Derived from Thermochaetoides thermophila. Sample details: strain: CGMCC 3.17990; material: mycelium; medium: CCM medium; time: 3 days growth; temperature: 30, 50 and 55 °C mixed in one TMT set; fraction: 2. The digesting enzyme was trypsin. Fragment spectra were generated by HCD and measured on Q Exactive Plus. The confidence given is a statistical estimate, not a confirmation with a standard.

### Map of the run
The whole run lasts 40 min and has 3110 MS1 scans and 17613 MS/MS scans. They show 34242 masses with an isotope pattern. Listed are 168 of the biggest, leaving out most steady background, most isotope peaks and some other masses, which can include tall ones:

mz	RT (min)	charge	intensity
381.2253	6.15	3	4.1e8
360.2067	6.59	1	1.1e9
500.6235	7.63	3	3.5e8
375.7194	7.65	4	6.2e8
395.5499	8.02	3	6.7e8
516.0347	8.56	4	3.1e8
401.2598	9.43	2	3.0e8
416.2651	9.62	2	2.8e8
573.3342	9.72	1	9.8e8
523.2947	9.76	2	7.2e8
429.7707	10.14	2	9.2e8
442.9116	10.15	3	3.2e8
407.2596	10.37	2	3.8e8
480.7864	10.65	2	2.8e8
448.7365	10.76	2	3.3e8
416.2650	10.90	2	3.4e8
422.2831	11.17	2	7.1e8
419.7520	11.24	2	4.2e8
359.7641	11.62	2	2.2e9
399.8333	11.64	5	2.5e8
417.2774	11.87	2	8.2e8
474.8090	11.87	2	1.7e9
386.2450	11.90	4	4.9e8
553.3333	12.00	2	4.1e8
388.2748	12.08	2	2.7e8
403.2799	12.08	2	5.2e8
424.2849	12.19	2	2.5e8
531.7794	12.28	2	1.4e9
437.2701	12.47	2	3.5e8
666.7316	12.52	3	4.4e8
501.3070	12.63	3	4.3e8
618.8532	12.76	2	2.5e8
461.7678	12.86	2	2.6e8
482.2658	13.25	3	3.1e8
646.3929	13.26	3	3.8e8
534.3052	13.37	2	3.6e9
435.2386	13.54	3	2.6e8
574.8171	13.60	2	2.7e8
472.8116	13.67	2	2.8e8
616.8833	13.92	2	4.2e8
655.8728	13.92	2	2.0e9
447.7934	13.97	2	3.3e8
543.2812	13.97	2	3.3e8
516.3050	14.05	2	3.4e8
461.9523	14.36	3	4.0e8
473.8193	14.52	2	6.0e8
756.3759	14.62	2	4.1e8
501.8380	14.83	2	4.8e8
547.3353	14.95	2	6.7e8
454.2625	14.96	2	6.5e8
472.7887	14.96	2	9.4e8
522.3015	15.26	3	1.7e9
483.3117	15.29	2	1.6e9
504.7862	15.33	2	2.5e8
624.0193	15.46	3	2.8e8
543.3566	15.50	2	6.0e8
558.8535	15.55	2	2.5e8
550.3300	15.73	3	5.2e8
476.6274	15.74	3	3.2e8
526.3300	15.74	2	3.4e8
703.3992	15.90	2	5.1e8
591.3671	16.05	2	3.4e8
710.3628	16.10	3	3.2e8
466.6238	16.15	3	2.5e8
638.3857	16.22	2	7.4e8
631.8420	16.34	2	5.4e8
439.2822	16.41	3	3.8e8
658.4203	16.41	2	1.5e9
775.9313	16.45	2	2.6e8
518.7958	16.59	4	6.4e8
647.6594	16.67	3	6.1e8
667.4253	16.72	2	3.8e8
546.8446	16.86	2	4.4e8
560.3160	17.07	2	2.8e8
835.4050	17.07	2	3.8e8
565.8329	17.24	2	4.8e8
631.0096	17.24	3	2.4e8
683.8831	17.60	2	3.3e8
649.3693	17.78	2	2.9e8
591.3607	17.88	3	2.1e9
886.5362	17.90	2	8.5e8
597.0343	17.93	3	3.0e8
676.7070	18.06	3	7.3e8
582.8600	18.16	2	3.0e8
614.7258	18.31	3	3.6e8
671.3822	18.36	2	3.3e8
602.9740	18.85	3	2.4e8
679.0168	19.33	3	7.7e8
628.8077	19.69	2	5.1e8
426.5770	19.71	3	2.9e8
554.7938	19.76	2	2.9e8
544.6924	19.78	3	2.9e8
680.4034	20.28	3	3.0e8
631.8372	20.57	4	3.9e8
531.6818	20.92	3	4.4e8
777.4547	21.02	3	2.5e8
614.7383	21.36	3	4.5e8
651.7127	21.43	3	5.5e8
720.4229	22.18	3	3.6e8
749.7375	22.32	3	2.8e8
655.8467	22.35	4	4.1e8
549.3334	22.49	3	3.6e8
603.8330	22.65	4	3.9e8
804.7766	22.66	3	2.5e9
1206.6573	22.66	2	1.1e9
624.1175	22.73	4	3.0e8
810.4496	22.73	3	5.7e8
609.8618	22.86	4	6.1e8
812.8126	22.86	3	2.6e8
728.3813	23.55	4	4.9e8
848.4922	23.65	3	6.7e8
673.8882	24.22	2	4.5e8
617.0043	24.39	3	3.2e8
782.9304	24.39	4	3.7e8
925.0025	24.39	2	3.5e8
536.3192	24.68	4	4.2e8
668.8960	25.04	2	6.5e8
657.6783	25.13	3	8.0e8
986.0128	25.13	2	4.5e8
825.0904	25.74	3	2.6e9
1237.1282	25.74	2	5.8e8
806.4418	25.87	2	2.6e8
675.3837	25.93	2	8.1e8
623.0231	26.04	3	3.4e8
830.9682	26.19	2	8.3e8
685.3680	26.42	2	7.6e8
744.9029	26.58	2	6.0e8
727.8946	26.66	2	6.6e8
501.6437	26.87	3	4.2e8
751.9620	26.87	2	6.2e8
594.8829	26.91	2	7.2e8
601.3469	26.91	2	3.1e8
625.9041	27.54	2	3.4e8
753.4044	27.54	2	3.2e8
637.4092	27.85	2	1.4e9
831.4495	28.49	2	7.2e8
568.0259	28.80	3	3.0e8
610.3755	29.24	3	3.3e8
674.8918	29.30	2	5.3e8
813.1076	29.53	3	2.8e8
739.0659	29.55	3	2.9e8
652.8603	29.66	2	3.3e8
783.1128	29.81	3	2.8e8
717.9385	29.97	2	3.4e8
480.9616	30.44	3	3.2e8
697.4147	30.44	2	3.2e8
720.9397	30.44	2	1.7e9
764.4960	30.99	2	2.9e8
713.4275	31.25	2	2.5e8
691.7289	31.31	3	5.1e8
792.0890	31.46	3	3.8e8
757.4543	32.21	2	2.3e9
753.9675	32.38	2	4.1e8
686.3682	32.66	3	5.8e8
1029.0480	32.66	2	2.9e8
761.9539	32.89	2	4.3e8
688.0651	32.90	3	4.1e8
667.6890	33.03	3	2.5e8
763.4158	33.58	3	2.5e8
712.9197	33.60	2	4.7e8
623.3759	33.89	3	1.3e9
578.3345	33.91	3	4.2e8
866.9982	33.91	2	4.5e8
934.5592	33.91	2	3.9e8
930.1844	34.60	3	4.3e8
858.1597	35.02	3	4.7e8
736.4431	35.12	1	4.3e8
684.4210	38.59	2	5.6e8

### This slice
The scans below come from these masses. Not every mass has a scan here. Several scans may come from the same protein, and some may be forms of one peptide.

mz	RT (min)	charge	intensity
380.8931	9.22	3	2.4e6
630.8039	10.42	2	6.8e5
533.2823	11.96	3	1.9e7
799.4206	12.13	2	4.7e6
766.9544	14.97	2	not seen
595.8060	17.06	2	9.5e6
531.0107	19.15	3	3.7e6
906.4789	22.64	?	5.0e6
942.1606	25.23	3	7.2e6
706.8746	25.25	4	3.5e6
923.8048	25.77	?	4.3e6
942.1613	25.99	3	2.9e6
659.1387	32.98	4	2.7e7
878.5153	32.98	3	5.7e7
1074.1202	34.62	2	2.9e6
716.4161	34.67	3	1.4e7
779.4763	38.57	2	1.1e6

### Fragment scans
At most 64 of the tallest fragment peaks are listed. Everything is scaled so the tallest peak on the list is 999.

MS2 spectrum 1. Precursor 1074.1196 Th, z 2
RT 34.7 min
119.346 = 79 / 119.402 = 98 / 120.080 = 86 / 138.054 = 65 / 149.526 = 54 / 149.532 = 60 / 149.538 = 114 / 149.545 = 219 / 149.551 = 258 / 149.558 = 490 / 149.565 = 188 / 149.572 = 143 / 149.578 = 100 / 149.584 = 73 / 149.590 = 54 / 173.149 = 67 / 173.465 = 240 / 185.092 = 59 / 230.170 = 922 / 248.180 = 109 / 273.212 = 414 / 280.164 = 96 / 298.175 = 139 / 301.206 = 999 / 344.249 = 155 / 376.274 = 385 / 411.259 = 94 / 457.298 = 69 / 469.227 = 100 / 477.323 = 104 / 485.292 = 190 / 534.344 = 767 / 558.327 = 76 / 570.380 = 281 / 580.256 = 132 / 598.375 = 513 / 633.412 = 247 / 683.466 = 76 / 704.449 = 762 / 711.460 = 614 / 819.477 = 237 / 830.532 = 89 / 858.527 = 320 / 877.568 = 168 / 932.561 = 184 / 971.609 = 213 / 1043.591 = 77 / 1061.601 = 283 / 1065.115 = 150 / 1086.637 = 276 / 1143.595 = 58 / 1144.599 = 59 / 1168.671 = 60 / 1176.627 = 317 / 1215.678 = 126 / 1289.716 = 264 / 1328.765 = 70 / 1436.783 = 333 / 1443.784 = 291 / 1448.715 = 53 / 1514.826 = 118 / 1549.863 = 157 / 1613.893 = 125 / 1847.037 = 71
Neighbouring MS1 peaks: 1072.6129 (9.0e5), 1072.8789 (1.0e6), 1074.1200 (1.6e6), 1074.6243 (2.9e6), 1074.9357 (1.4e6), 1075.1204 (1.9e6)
Ions assigned:
y1 +K(+229.16)	376.274
y2 +T	477.323
y3 +G	534.344
y4 +V	633.412
y5 +A	704.449
y6 +D	819.477
y7 +L	932.561
y8 +E	1061.601
y9 +D	1176.627
y10 +I	1289.716
y11 +F	1436.783
y12 +I	1549.863
y15 +PSI	1847.037
b1 +(+229.16)-A	301.206
b3 +PS	485.292
b4 +I	598.375
b5 +I	711.460
b6 +F	858.527
b7 +I	971.609
b8 +D	1086.637
b9 +E	1215.678
b10 +L	1328.765
b11 +D	1443.784
b12 +A	1514.826
b13 +V	1613.893
y8-H2O	1043.591
a1	273.212
a3	457.298
a4	570.380
a5	683.466
a6	830.532
precursor-H2O(2+)	1065.115
int(PS)	185.092
int(PSI-H2O)	280.164
int(PSI)	298.175
int(PSII)	411.259
int(PSIIF)	558.327
immonium F	120.080
intact tag	230.170
Suggested sequence: (+229.16)-APSIIFIDELDAVGTK(+229.16)
Estimated probability: 99%

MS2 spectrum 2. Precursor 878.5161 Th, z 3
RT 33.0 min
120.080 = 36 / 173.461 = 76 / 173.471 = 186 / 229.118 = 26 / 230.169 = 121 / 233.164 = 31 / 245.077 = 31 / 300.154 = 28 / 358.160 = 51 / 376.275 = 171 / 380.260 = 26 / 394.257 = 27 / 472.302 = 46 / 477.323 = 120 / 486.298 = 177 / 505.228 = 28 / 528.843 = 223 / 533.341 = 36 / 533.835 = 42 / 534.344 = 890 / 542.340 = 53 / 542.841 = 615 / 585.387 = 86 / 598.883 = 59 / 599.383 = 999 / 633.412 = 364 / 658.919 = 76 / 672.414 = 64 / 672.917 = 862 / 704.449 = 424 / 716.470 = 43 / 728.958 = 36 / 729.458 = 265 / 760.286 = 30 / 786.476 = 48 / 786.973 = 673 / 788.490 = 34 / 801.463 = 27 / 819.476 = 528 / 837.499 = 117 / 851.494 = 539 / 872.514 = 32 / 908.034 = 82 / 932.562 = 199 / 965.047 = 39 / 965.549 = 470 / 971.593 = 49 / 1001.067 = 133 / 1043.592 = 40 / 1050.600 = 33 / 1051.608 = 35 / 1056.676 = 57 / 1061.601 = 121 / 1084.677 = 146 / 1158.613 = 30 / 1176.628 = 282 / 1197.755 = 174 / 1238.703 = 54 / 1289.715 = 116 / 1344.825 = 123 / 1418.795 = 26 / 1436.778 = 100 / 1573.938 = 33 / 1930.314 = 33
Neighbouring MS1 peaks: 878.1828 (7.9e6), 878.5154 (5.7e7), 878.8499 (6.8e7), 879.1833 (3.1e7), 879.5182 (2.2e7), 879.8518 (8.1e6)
Against scan 1, the neutral mass is about 486.30 Da heavier. Recurring here: that scan's y4, y5, y6, y7, y8, y9, y10 and y11. Moved by the same mass: scan 1's b3 to 971.593 (b5 here), b4 to 1084.677 (b6 here), b5 to 1197.755 (b7 here), b6 to 1344.825 (b8 here).
Ions assigned:
y1 +K(+229.16)	376.275
y2 +T	477.323
y3 +G	534.344
y4 +V	633.412
y5 +A	704.449
y6 +D	819.476
y7 +L	932.562
y8 +E	1061.601
y9 +D	1176.628
y10 +I	1289.715
y11 +F	1436.778
b2 +(+229.16)-EK(+229.16)	716.470
b3(2+) +A	394.257
b5 +PS	971.593
b5(2+)	486.298
b6 +I	1084.677
b6(2+)	542.841
b7 +I	1197.755
b7(2+)	599.383
b8 +F	1344.825
b8(2+)	672.917
b9(2+) +I	729.458
b10(2+) +D	786.973
b11(2+) +E	851.494
b12(2+) +L	908.034
b13(2+) +D	965.549
b14(2+) +A	1001.067
b15(2+) +V	1050.600
y6-H2O	801.463
y8-H2O	1043.592
y9-H2O	1158.613
b6-H2O(2+)	533.835
a6	1056.676
precursor-H2O(3+)	872.514
int(ID)	229.118
int(DE)	245.077
int(LDA)	300.154
int(IDE)	358.160
int(FIDE)	505.228
immonium F	120.080
intact tag	230.169
Suggested sequence: (+229.16)-EK(+229.16)APSIIFIDELDAVGTK(+229.16)
Estimated probability: 95%

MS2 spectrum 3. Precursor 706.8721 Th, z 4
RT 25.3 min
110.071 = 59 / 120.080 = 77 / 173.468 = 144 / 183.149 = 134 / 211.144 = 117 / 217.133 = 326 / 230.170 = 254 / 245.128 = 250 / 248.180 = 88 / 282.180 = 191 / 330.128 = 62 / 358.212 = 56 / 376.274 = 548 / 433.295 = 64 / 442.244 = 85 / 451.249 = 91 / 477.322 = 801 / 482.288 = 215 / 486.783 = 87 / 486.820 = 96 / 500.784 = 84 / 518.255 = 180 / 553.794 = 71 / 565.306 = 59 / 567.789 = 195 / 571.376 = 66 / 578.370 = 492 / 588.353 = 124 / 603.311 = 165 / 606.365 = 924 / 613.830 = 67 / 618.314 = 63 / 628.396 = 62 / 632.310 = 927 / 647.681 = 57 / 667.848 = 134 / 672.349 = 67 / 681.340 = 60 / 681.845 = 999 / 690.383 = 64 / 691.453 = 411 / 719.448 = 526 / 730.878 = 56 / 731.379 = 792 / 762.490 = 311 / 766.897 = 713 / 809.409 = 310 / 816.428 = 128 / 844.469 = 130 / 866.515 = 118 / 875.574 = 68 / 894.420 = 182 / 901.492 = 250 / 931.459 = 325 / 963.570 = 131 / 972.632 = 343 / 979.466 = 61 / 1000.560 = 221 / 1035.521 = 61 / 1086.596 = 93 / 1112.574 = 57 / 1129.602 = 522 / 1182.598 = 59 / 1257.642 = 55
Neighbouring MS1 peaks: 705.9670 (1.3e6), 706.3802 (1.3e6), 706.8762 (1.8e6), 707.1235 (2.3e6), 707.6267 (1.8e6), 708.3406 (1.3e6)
Ions assigned:
y1 +K(+229.16)	376.274
y2 +T	477.322
y3 +E	606.365
y4 +I	719.448
y5 +F	866.515
y6 +P	963.570
y6(2+)	482.288
y19(4+)	603.311
b4	672.349
b5 +H	809.409
b7(2+) +PE	518.255
b8(2+) +V	567.789
b9(2+) +E	632.310
b10(2+) +V	681.845
b11(2+) +V	731.379
b12(2+) +A	766.897
b13(2+) +V	816.428
b15(2+) +N(+0.98)D	931.459
y3-H2O	588.353
int(PF-CO)	217.133
int(PF)	245.128
int(VN(+0.98)D)	330.128
int(PFI)	358.212
immonium H	110.071
immonium F	120.080
intact tag	230.170
Suggested sequence: (+229.16)-NAQEHPEVEVVAVN(+0.98)DPFIETK(+229.16)
Estimated probability: 95%

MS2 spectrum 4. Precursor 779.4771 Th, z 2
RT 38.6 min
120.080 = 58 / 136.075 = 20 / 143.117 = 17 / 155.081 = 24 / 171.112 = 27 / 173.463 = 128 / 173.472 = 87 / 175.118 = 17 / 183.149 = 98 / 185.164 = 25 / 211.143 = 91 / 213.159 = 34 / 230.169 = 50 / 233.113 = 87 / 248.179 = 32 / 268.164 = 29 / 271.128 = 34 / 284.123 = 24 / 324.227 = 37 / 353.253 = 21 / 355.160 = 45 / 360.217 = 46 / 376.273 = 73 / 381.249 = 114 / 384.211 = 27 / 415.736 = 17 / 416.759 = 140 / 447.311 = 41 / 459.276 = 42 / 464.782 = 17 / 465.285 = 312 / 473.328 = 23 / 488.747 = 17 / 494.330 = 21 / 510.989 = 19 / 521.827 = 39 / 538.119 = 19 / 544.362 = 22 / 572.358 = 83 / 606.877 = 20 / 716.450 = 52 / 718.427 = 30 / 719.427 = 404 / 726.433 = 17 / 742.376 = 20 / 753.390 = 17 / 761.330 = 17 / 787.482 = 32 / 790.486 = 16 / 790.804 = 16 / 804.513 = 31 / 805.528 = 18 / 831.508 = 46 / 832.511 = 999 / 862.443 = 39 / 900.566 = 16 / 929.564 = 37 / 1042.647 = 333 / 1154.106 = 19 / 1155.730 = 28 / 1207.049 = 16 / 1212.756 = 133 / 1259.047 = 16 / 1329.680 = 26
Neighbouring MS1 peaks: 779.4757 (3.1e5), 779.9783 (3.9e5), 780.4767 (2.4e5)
Ions assigned:
y2 +VD	233.113
y7	726.433
b2 +(+229.16)-QT	459.276
b3 +I	572.358
b4 +F	719.427
b5 +L	832.511
b6 +P	929.564
b7 +L	1042.647
b8 +I	1155.730
b9 +G	1212.756
a3	544.362
a5	804.513
int(IG-CO)	143.117
int(IG)	171.112
int(LP-CO)	183.149
int(LV-CO)	185.164
int(LP)	211.143
int(LV)	213.159
int(LPL)	324.227
int(PLIG)	381.249
int(PLIGL)	494.330
immonium F	120.080
intact tag	230.169
Suggested sequence: (+229.16)-QTIFLPLIGLVD
Estimated probability: 99%

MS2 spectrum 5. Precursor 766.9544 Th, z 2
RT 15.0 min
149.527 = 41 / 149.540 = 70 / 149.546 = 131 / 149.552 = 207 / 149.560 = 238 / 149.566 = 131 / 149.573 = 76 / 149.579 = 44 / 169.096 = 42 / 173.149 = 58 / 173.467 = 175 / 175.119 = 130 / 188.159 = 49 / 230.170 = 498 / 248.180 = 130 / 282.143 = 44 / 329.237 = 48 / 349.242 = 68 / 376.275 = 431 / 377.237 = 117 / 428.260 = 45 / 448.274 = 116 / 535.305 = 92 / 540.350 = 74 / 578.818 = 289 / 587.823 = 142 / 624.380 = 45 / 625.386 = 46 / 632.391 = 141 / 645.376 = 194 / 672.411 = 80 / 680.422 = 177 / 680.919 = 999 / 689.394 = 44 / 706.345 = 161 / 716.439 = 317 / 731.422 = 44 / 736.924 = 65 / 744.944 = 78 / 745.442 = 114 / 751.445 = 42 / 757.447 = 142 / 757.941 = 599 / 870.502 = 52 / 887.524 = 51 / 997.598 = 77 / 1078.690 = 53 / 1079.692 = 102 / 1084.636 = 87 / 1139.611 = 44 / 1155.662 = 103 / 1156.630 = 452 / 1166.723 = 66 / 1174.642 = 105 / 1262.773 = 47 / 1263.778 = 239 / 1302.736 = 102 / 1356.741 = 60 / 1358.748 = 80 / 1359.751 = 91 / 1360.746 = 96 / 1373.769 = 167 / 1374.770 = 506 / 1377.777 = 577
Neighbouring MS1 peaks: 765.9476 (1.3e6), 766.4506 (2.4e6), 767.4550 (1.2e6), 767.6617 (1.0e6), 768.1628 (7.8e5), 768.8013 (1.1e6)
Ions assigned: no assignments
Suggested sequence: none found

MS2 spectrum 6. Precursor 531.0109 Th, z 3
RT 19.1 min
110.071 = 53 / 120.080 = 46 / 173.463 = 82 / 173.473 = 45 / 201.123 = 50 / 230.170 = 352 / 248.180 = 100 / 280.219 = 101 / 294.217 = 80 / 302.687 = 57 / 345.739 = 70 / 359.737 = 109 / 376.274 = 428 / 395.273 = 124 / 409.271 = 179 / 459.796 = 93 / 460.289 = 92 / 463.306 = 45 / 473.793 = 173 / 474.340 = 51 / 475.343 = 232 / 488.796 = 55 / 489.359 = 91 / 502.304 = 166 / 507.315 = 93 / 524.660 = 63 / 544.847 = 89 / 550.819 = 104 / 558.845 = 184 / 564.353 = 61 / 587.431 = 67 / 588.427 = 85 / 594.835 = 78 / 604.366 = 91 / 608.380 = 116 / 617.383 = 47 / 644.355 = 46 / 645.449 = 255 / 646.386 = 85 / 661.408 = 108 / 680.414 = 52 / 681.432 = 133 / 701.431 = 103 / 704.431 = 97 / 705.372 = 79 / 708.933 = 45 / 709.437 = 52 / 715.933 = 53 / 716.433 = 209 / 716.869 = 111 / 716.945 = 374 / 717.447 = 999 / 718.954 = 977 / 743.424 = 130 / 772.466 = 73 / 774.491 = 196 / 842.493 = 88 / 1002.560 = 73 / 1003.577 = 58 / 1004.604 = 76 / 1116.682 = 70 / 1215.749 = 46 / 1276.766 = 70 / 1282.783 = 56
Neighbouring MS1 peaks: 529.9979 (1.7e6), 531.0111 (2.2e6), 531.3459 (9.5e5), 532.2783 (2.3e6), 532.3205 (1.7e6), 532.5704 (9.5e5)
Ions assigned:
y1 +K(+229.16)	376.274
y2 +V	475.343
y3 +L	588.427
y4 +G	645.449
y5 +E	774.491
y7 +MV	1004.604
b1 +(+229.16)-K(+229.16)	587.431
b1(2+)	294.217
b2(2+) +M	359.737
b3(2+) +V	409.271
b4(2+) +E	473.793
b5(2+) +G	502.304
b6 +L	1116.682
b6(2+)	558.845
b7 +V	1215.749
b7(2+)	608.380
intact tag	230.170
Suggested sequence: (+229.16)-K(+229.16)MVEGLVK(+229.16)
Estimated probability: 99%

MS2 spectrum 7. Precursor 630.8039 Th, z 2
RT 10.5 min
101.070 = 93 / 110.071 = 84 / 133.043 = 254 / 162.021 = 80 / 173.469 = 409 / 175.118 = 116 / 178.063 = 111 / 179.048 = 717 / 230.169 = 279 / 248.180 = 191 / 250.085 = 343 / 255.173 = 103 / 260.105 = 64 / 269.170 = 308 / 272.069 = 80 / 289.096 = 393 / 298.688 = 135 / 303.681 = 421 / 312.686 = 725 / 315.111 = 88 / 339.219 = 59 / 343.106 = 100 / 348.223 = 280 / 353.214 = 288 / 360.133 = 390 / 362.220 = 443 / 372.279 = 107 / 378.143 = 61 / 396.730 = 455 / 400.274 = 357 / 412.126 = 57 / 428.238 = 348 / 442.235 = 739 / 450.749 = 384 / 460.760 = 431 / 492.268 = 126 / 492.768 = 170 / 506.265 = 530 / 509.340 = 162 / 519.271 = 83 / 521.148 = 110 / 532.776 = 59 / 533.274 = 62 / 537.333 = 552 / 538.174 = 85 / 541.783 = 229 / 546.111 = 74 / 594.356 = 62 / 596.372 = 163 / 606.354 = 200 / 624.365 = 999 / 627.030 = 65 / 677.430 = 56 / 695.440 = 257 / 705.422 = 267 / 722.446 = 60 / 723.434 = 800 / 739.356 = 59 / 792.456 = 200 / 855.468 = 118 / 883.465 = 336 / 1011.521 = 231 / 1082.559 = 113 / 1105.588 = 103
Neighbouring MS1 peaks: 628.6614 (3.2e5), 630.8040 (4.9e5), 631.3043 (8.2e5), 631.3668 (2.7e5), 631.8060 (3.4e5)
Ions assigned:
y1 +C(+57.02)	179.048
y2 +A	250.085
y3 +Q	378.143
y4 +C(+57.02)	538.174
b2 +(+229.16)-GI	400.274
b3 +H	537.333
b4 +S	624.365
b4(2+)	312.686
b5 +V	723.434
b5(2+)	362.220
b6 +C(+57.02)	883.465
b6(2+)	442.235
b7 +Q	1011.521
b7(2+)	506.265
b8 +A	1082.559
b8(2+)	541.783
y3-H2O	360.133
y4-NH3	521.148
b4-H2O	606.354
b4-H2O(2+)	303.681
b5-H2O	705.422
b5-H2O(2+)	353.214
b8-H2O(2+)	532.776
b8-NH3(2+)	533.274
a2	372.279
a3	509.340
a4	596.372
a5	695.440
a6	855.468
int(VC(+57.02))	260.105
int(C(+57.02)Q)	289.096
immonium Q	101.070
immonium H	110.071
immonium C(cam)	133.043
intact tag	230.169
Suggested sequence: (+229.16)-GIHSVC(+57.02)QAC(+57.02)
Estimated probability: 99%

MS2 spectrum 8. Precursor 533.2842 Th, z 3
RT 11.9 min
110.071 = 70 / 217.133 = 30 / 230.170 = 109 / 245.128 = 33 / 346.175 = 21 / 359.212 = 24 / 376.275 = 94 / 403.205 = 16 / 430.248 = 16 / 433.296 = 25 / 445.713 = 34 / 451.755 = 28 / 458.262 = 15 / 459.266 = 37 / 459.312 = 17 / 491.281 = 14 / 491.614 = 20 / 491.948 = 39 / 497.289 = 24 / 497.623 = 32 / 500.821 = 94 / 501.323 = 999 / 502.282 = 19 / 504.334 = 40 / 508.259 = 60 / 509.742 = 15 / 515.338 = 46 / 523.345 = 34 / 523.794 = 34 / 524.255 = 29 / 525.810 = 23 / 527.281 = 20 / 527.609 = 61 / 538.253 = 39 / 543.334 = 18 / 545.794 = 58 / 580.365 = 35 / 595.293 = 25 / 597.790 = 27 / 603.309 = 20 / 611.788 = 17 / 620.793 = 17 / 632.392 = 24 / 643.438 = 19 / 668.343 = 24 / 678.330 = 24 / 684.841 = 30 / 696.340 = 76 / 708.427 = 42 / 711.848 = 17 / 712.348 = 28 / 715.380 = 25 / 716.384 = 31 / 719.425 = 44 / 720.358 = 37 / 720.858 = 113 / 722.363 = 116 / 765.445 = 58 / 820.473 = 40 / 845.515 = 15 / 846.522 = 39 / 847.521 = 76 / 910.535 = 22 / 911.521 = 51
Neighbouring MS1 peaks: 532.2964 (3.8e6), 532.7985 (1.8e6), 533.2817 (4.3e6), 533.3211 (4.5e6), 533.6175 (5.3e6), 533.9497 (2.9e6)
Ions assigned:
y1 +K(+229.16)	376.275
y2 +F	523.345
y4 +GQ	708.427
y5(2+) +H(+57.02)	451.755
y6(2+) +T	502.282
y7(2+) +S	545.794
y8(2+) +D	603.309
b2 +(+229.16)-YD	508.259
b3 +S	595.293
b4 +T	696.340
b5(2+) +H(+57.02)	445.713
b7(2+) +GQ	538.253
b8(2+) +F	611.788
b4-H2O	678.330
a4	668.343
precursor-H2O(3+)	527.281
precursor-NH3(3+)	527.609
immonium H	110.071
intact tag	230.170
Suggested sequence: (+229.16)-YDSTH(+57.02)GQFK(+229.16)
Estimated probability: 35%

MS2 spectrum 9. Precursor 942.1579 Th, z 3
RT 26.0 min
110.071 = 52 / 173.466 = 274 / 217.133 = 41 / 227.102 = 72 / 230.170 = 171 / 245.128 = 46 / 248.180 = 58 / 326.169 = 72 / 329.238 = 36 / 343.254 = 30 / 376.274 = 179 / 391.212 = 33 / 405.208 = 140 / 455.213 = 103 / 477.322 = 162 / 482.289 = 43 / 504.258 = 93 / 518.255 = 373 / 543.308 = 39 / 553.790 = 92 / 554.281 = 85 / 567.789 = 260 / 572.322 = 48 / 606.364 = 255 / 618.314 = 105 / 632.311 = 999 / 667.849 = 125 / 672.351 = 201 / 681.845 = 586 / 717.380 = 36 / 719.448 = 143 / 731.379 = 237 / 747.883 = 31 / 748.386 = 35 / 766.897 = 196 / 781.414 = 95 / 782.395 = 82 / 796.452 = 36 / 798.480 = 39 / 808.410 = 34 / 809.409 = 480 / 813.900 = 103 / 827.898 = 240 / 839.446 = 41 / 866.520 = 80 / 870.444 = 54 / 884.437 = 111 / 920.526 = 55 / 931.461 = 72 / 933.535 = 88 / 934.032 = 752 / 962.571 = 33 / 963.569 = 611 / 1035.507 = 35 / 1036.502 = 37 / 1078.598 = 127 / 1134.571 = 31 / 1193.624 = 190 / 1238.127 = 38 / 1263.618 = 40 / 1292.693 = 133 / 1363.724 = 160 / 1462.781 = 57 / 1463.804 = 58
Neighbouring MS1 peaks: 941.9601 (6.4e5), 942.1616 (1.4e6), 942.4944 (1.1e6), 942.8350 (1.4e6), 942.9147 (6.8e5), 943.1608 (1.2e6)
Same neutral mass as scan 3, at another charge. Recurring here: scan 3's b15(2+), y1, y2, y3, y4, y5, y6 and y6(2+).
Ions assigned:
y1 +K(+229.16)	376.274
y2 +T	477.322
y3 +E	606.364
y4 +I	719.448
y5 +F	866.520
y6 +P	963.569
y6(2+)	482.289
y7 +D	1078.598
y8 +N(+0.98)	1193.624
y9 +V	1292.693
y10 +A	1363.724
b3 +(+229.16)-NAQ	543.308
b4 +E	672.351
b5 +H	809.409
b5(2+)	405.208
b7 +PE	1035.507
b7(2+)	518.255
b8 +V	1134.571
b8(2+)	567.789
b9 +E	1263.618
b9(2+)	632.311
b10(2+) +V	681.845
b11(2+) +V	731.379
b12(2+) +A	766.897
b15(2+) +VN(+0.98)D	931.461
a5	781.414
int(PF-CO)	217.133
int(PE)	227.102
int(PF)	245.128
int(PEV)	326.169
int(PEVE)	455.213
int(PEVEV)	554.281
immonium H	110.071
intact tag	230.170
b7 13C	1036.502
Suggested sequence: (+229.16)-NAQEHPEVEVVAVN(+0.98)DPFIETK(+229.16)
Estimated probability: 99%

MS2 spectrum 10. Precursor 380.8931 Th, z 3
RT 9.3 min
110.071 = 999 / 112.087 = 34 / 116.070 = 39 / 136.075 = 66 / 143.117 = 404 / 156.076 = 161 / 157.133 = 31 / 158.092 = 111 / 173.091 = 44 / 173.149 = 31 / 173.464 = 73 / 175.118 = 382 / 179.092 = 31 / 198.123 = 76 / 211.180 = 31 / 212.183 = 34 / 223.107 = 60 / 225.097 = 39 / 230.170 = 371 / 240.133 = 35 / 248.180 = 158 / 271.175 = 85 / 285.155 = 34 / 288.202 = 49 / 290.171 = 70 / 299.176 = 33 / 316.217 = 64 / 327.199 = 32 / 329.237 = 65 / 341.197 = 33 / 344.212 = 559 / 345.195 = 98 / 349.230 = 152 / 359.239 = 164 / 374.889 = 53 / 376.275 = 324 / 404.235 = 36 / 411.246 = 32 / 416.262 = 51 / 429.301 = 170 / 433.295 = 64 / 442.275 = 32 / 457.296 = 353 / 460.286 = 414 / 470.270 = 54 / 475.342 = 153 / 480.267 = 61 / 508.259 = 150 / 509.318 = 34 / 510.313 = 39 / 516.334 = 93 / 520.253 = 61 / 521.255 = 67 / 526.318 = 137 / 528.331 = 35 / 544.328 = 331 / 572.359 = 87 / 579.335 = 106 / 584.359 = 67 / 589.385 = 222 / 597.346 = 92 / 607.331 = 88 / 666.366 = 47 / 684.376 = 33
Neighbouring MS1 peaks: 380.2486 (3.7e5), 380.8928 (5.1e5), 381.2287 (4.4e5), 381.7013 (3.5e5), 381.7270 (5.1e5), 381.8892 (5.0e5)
Ions assigned:
y1 +R	175.118
y2 +L	288.202
y3 +A	359.239
y4 +T	460.286
y5 +H	597.346
y5(2+)	299.176
y6 +S	684.376
b1 +(+229.16)-N	344.212
b2 +L	457.296
b3 +S	544.328
b4(2+) +H	341.197
y1-NH3	158.092
y2-NH3	271.175
y4-H2O	442.275
y5-H2O	579.335
y5-H2O(2+)	290.171
y6-H2O	666.366
b3-H2O	526.318
a1	316.217
a2	429.301
a3	516.334
precursor-H2O(3+)	374.889
int(TA)	173.091
int(SH)	225.097
immonium H	110.071
immonium R-NH3	112.087
intact tag	230.170
Suggested sequence: (+229.16)-NLSHTALR
Estimated probability: 99%

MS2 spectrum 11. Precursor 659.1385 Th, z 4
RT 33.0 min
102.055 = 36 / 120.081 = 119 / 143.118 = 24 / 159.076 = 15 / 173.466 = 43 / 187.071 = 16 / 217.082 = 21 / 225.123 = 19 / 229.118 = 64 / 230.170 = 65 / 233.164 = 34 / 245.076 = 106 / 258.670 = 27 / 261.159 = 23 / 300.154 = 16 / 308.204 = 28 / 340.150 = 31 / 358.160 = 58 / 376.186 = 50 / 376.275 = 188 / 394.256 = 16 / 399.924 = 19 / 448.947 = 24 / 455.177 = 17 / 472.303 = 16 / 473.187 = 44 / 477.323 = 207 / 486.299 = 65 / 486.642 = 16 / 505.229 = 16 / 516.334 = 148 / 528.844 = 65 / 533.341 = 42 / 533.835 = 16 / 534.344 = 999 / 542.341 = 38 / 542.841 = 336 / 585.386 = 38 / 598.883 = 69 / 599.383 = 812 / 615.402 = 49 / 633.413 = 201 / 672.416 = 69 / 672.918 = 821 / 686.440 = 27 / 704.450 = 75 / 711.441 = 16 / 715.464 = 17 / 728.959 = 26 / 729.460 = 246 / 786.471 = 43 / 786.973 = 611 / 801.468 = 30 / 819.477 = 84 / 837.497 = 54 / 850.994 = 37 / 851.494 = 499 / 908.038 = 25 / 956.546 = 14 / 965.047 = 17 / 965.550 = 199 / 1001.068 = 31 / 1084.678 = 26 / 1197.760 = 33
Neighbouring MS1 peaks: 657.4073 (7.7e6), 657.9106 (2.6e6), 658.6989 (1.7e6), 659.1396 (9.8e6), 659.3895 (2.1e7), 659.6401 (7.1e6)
Same neutral mass as scan 2, in a different charge state and at about the same time. The peaks in common include scan 2's b13(2+), b14(2+), y1, y2, y3, y4, y5 and y6.
Ions assigned:
y1 +K(+229.16)	376.275
y2 +T	477.323
y3 +G	534.344
y4 +V	633.413
y5 +A	704.450
y6 +D	819.477
b3(2+) +(+229.16)-EK(+229.16)A	394.256
b5(2+) +PS	486.299
b6 +I	1084.678
b6(2+)	542.841
b7 +I	1197.760
b7(2+)	599.383
b8(2+) +F	672.918
b9(2+) +I	729.460
b10(2+) +D	786.973
b11(2+) +E	851.494
b12(2+) +L	908.038
b13(2+) +D	965.550
b14(2+) +A	1001.068
y3-H2O	516.334
y3-H2O(2+)	258.670
y4-H2O	615.402
y4-H2O(2+)	308.204
y5-H2O	686.440
y6-H2O	801.468
b6-H2O(2+)	533.835
b13-H2O(2+)	956.546
int(GT)	159.076
int(DA)	187.071
int(DE-CO)	217.082
int(ID)	229.118
int(IF-CO)	233.164
int(DE)	245.076
int(IF)	261.159
int(LDA)	300.154
int(IDE-H2O)	340.150
int(IDE)	358.160
int(FID)	376.186
int(DELD)	473.187
int(FIDE)	505.229
immonium E	102.055
immonium F	120.081
intact tag	230.170
Suggested sequence: (+229.16)-EK(+229.16)APSIIFIDELDAVGTK(+229.16)
Estimated probability: 98%

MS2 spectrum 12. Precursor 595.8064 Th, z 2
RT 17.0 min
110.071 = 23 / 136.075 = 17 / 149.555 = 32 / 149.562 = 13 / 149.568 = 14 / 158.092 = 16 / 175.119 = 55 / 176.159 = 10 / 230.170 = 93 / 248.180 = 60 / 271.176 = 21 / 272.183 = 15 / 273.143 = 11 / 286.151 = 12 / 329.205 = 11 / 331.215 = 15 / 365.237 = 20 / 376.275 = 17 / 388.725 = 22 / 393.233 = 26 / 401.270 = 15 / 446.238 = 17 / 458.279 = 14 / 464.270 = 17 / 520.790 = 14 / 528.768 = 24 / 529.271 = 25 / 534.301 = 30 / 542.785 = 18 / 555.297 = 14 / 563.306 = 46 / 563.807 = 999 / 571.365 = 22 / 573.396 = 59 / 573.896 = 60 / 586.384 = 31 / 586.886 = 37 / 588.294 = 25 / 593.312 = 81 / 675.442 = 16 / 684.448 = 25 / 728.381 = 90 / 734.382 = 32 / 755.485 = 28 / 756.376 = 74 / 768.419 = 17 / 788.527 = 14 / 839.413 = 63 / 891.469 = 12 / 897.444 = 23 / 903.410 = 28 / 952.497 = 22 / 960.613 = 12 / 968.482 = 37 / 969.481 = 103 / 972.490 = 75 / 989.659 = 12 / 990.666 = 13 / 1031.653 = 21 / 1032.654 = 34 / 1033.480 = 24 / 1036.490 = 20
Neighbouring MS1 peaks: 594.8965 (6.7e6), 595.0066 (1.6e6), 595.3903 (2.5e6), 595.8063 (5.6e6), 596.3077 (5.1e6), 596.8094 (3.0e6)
Ions assigned:
y1 +R	175.119
b1 +(+229.16)-Y	393.233
b2 +A	464.270
b3 +E	593.312
b4 +Y	756.376
b5 +M(+15.99)	903.410
y1-NH3	158.092
y2-NH3	271.176
y4-CH4SO	534.301
y6-CH4SO	734.382
b5-CH4SO	839.413
b6-CH4SO	952.497
a1	365.237
a4	728.381
precursor-CH4SO(2+)	563.807
immonium Y	136.075
intact tag	230.170
Suggested sequence: (+229.16)-YAEYM(+15.99)LR
Estimated probability: 90%

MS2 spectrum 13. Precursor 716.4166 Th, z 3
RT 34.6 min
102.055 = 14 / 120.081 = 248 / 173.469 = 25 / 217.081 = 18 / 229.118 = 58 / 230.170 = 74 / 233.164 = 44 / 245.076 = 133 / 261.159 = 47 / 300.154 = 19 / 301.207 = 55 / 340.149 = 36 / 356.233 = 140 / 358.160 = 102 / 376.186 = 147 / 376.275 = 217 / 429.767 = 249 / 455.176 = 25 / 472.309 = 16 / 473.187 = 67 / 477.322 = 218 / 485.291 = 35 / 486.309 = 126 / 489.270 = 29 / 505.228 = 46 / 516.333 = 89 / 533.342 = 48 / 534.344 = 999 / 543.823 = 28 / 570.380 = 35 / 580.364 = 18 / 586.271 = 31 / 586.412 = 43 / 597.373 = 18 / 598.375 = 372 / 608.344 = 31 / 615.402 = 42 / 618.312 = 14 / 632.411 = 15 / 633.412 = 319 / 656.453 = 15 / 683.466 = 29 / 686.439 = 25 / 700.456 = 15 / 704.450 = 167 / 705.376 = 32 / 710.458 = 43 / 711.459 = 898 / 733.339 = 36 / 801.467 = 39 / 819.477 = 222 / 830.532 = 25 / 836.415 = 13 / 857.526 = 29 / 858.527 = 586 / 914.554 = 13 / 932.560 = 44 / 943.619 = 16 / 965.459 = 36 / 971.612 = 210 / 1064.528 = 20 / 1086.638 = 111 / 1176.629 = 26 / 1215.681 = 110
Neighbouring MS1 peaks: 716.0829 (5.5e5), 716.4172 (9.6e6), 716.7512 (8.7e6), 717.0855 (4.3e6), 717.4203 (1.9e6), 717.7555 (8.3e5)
The same neutral mass as scan 1, in a different charge state and at about the same time. Recurring here: that scan's y1, y2, y3, y4, y5, y6, y7 and y9.
Ions assigned:
y1 +K(+229.16)	376.275
y2 +T	477.322
y3 +G	534.344
y4 +V	633.412
y5 +A	704.450
y6 +D	819.477
y7 +L	932.560
y9 +DE	1176.629
b1 +(+229.16)-A	301.207
b3 +PS	485.291
b4 +I	598.375
b5 +I	711.459
b6 +F	858.527
b7 +I	971.612
b8 +D	1086.638
b9 +E	1215.681
y3-H2O	516.333
y4-H2O	615.402
y5-H2O	686.439
y6-H2O	801.467
y7-H2O	914.554
b4-H2O	580.364
a4	570.380
a5	683.466
a6	830.532
a7	943.619
int(DE-CO)	217.081
int(ID)	229.118
int(IF-CO)	233.164
int(DE)	245.076
int(IF)	261.159
int(LDA)	300.154
int(IDE-H2O)	340.149
int(IDE)	358.160
int(FID)	376.186
int(DELD)	473.187
int(IFID)	489.270
int(FIDE)	505.228
immonium E	102.055
immonium F	120.081
intact tag	230.170
Suggested sequence: (+229.16)-APSIIFIDELDAVGTK(+229.16)
Estimated probability: 99%

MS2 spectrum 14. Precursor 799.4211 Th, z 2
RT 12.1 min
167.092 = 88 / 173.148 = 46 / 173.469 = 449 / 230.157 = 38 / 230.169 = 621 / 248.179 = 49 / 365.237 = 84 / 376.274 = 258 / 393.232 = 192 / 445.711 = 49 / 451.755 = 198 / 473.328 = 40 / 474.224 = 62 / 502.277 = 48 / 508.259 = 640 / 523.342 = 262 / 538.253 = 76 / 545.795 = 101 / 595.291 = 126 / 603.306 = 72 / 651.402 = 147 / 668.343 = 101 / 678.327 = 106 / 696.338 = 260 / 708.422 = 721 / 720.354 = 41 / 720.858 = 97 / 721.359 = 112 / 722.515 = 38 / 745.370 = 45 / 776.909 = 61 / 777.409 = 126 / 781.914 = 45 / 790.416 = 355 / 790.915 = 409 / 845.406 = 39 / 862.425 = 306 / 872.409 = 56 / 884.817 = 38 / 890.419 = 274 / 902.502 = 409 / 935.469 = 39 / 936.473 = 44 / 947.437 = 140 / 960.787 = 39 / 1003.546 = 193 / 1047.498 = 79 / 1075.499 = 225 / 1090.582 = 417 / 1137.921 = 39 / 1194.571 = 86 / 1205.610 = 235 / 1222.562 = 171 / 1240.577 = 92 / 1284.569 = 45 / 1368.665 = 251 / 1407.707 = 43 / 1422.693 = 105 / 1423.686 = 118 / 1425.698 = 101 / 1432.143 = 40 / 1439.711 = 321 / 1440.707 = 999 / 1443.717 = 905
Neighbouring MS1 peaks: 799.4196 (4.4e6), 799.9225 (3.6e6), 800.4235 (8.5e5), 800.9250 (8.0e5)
Ions assigned:
y1 +K(+229.16)	376.274
y2 +F	523.342
y3 +Q	651.402
y4 +G	708.422
y5 +H(+57.02)	902.502
y5(2+)	451.755
y6 +T	1003.546
y6(2+)	502.277
y7 +S	1090.582
y7(2+)	545.795
y8 +D	1205.610
y8(2+)	603.306
b1 +(+229.16)-Y	393.232
b2 +D	508.259
b3 +S	595.291
b4 +T	696.338
b5 +H(+57.02)	890.419
b5(2+)	445.711
b6 +G	947.437
b6(2+)	474.224
b7 +Q	1075.499
b7(2+)	538.253
b8 +F	1222.562
b4-H2O	678.327
b5-H2O	872.409
a1	365.237
a4	668.343
a5	862.425
a7	1047.498
a8	1194.571
precursor-H2O(2+)	790.416
precursor-NH3(2+)	790.915
intact tag	230.169
Suggested sequence: (+229.16)-YDSTH(+57.02)GQFK(+229.16)
Estimated probability: 90%

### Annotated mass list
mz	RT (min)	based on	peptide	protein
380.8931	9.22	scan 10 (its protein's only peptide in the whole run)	(+229.16)-NLSHTALR	Uncharacterized protein (G0SAJ3) (rests on one peptide)
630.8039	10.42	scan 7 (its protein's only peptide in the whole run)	(+229.16)-GIHSVC(+57.02)QAC(+57.02)	Ribosomal protein S8-like protein (G0SBX8) (rests on one peptide)
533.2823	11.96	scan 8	(+229.16)-YDSTH(+57.02)GQFK(+229.16) (only a guess)	Glyceraldehyde-3-phosphate dehydrogenase (G0RXZ8), if the peptide is right
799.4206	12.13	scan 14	(+229.16)-YDSTH(+57.02)GQFK(+229.16)	Glyceraldehyde-3-phosphate dehydrogenase (G0RXZ8)
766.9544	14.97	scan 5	unlabelled	-
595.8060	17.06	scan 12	(+229.16)-YAEYM(+15.99)LR	Glyceraldehyde-3-phosphate dehydrogenase (G0RXZ8)
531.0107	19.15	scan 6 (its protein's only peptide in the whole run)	(+229.16)-K(+229.16)MVEGLVK(+229.16)	Glutamate decarboxylase-like protein (G0S2G7) (rests on one peptide)
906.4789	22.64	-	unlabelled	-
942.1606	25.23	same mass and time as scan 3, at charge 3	(+229.16)-NAQEHPEVEVVAVN(+0.98)DPFIETK(+229.16)	Glyceraldehyde-3-phosphate dehydrogenase (G0RXZ8)
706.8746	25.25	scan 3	(+229.16)-NAQEHPEVEVVAVN(+0.98)DPFIETK(+229.16)	Glyceraldehyde-3-phosphate dehydrogenase (G0RXZ8)
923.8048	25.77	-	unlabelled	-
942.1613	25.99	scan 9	(+229.16)-NAQEHPEVEVVAVN(+0.98)DPFIETK(+229.16)	Glyceraldehyde-3-phosphate dehydrogenase (G0RXZ8)
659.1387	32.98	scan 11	(+229.16)-EK(+229.16)APSIIFIDELDAVGTK(+229.16)	26S proteasome regulatory subunit 6A (G0S6F9)
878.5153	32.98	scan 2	(+229.16)-EK(+229.16)APSIIFIDELDAVGTK(+229.16)	26S proteasome regulatory subunit 6A (G0S6F9)
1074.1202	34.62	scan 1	(+229.16)-APSIIFIDELDAVGTK(+229.16)	26S proteasome regulatory subunit 6A (G0S6F9)
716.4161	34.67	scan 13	(+229.16)-APSIIFIDELDAVGTK(+229.16)	26S proteasome regulatory subunit 6A (G0S6F9)
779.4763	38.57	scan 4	(+229.16)-QTIFLPLIGLVD	26S proteasome regulatory subunit 6A (G0S6F9)

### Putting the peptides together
- Scans 1, 2, 4, 11 and 13: 3 peptides of 26S proteasome regulatory subunit 6A (CTHT_0034780, G0S6F9, Chaetomium thermophilum). These scans cover residues 147-158 and 294-311 of its 456 residues.
- Scans 3, 9, 12 and 14: 3 peptides of Glyceraldehyde-3-phosphate dehydrogenase (CTHT_0004880, G0RXZ8, Chaetomium thermophilum). These scans cover residues 20-56 of its 338 residues. Scan 8 may belong here too.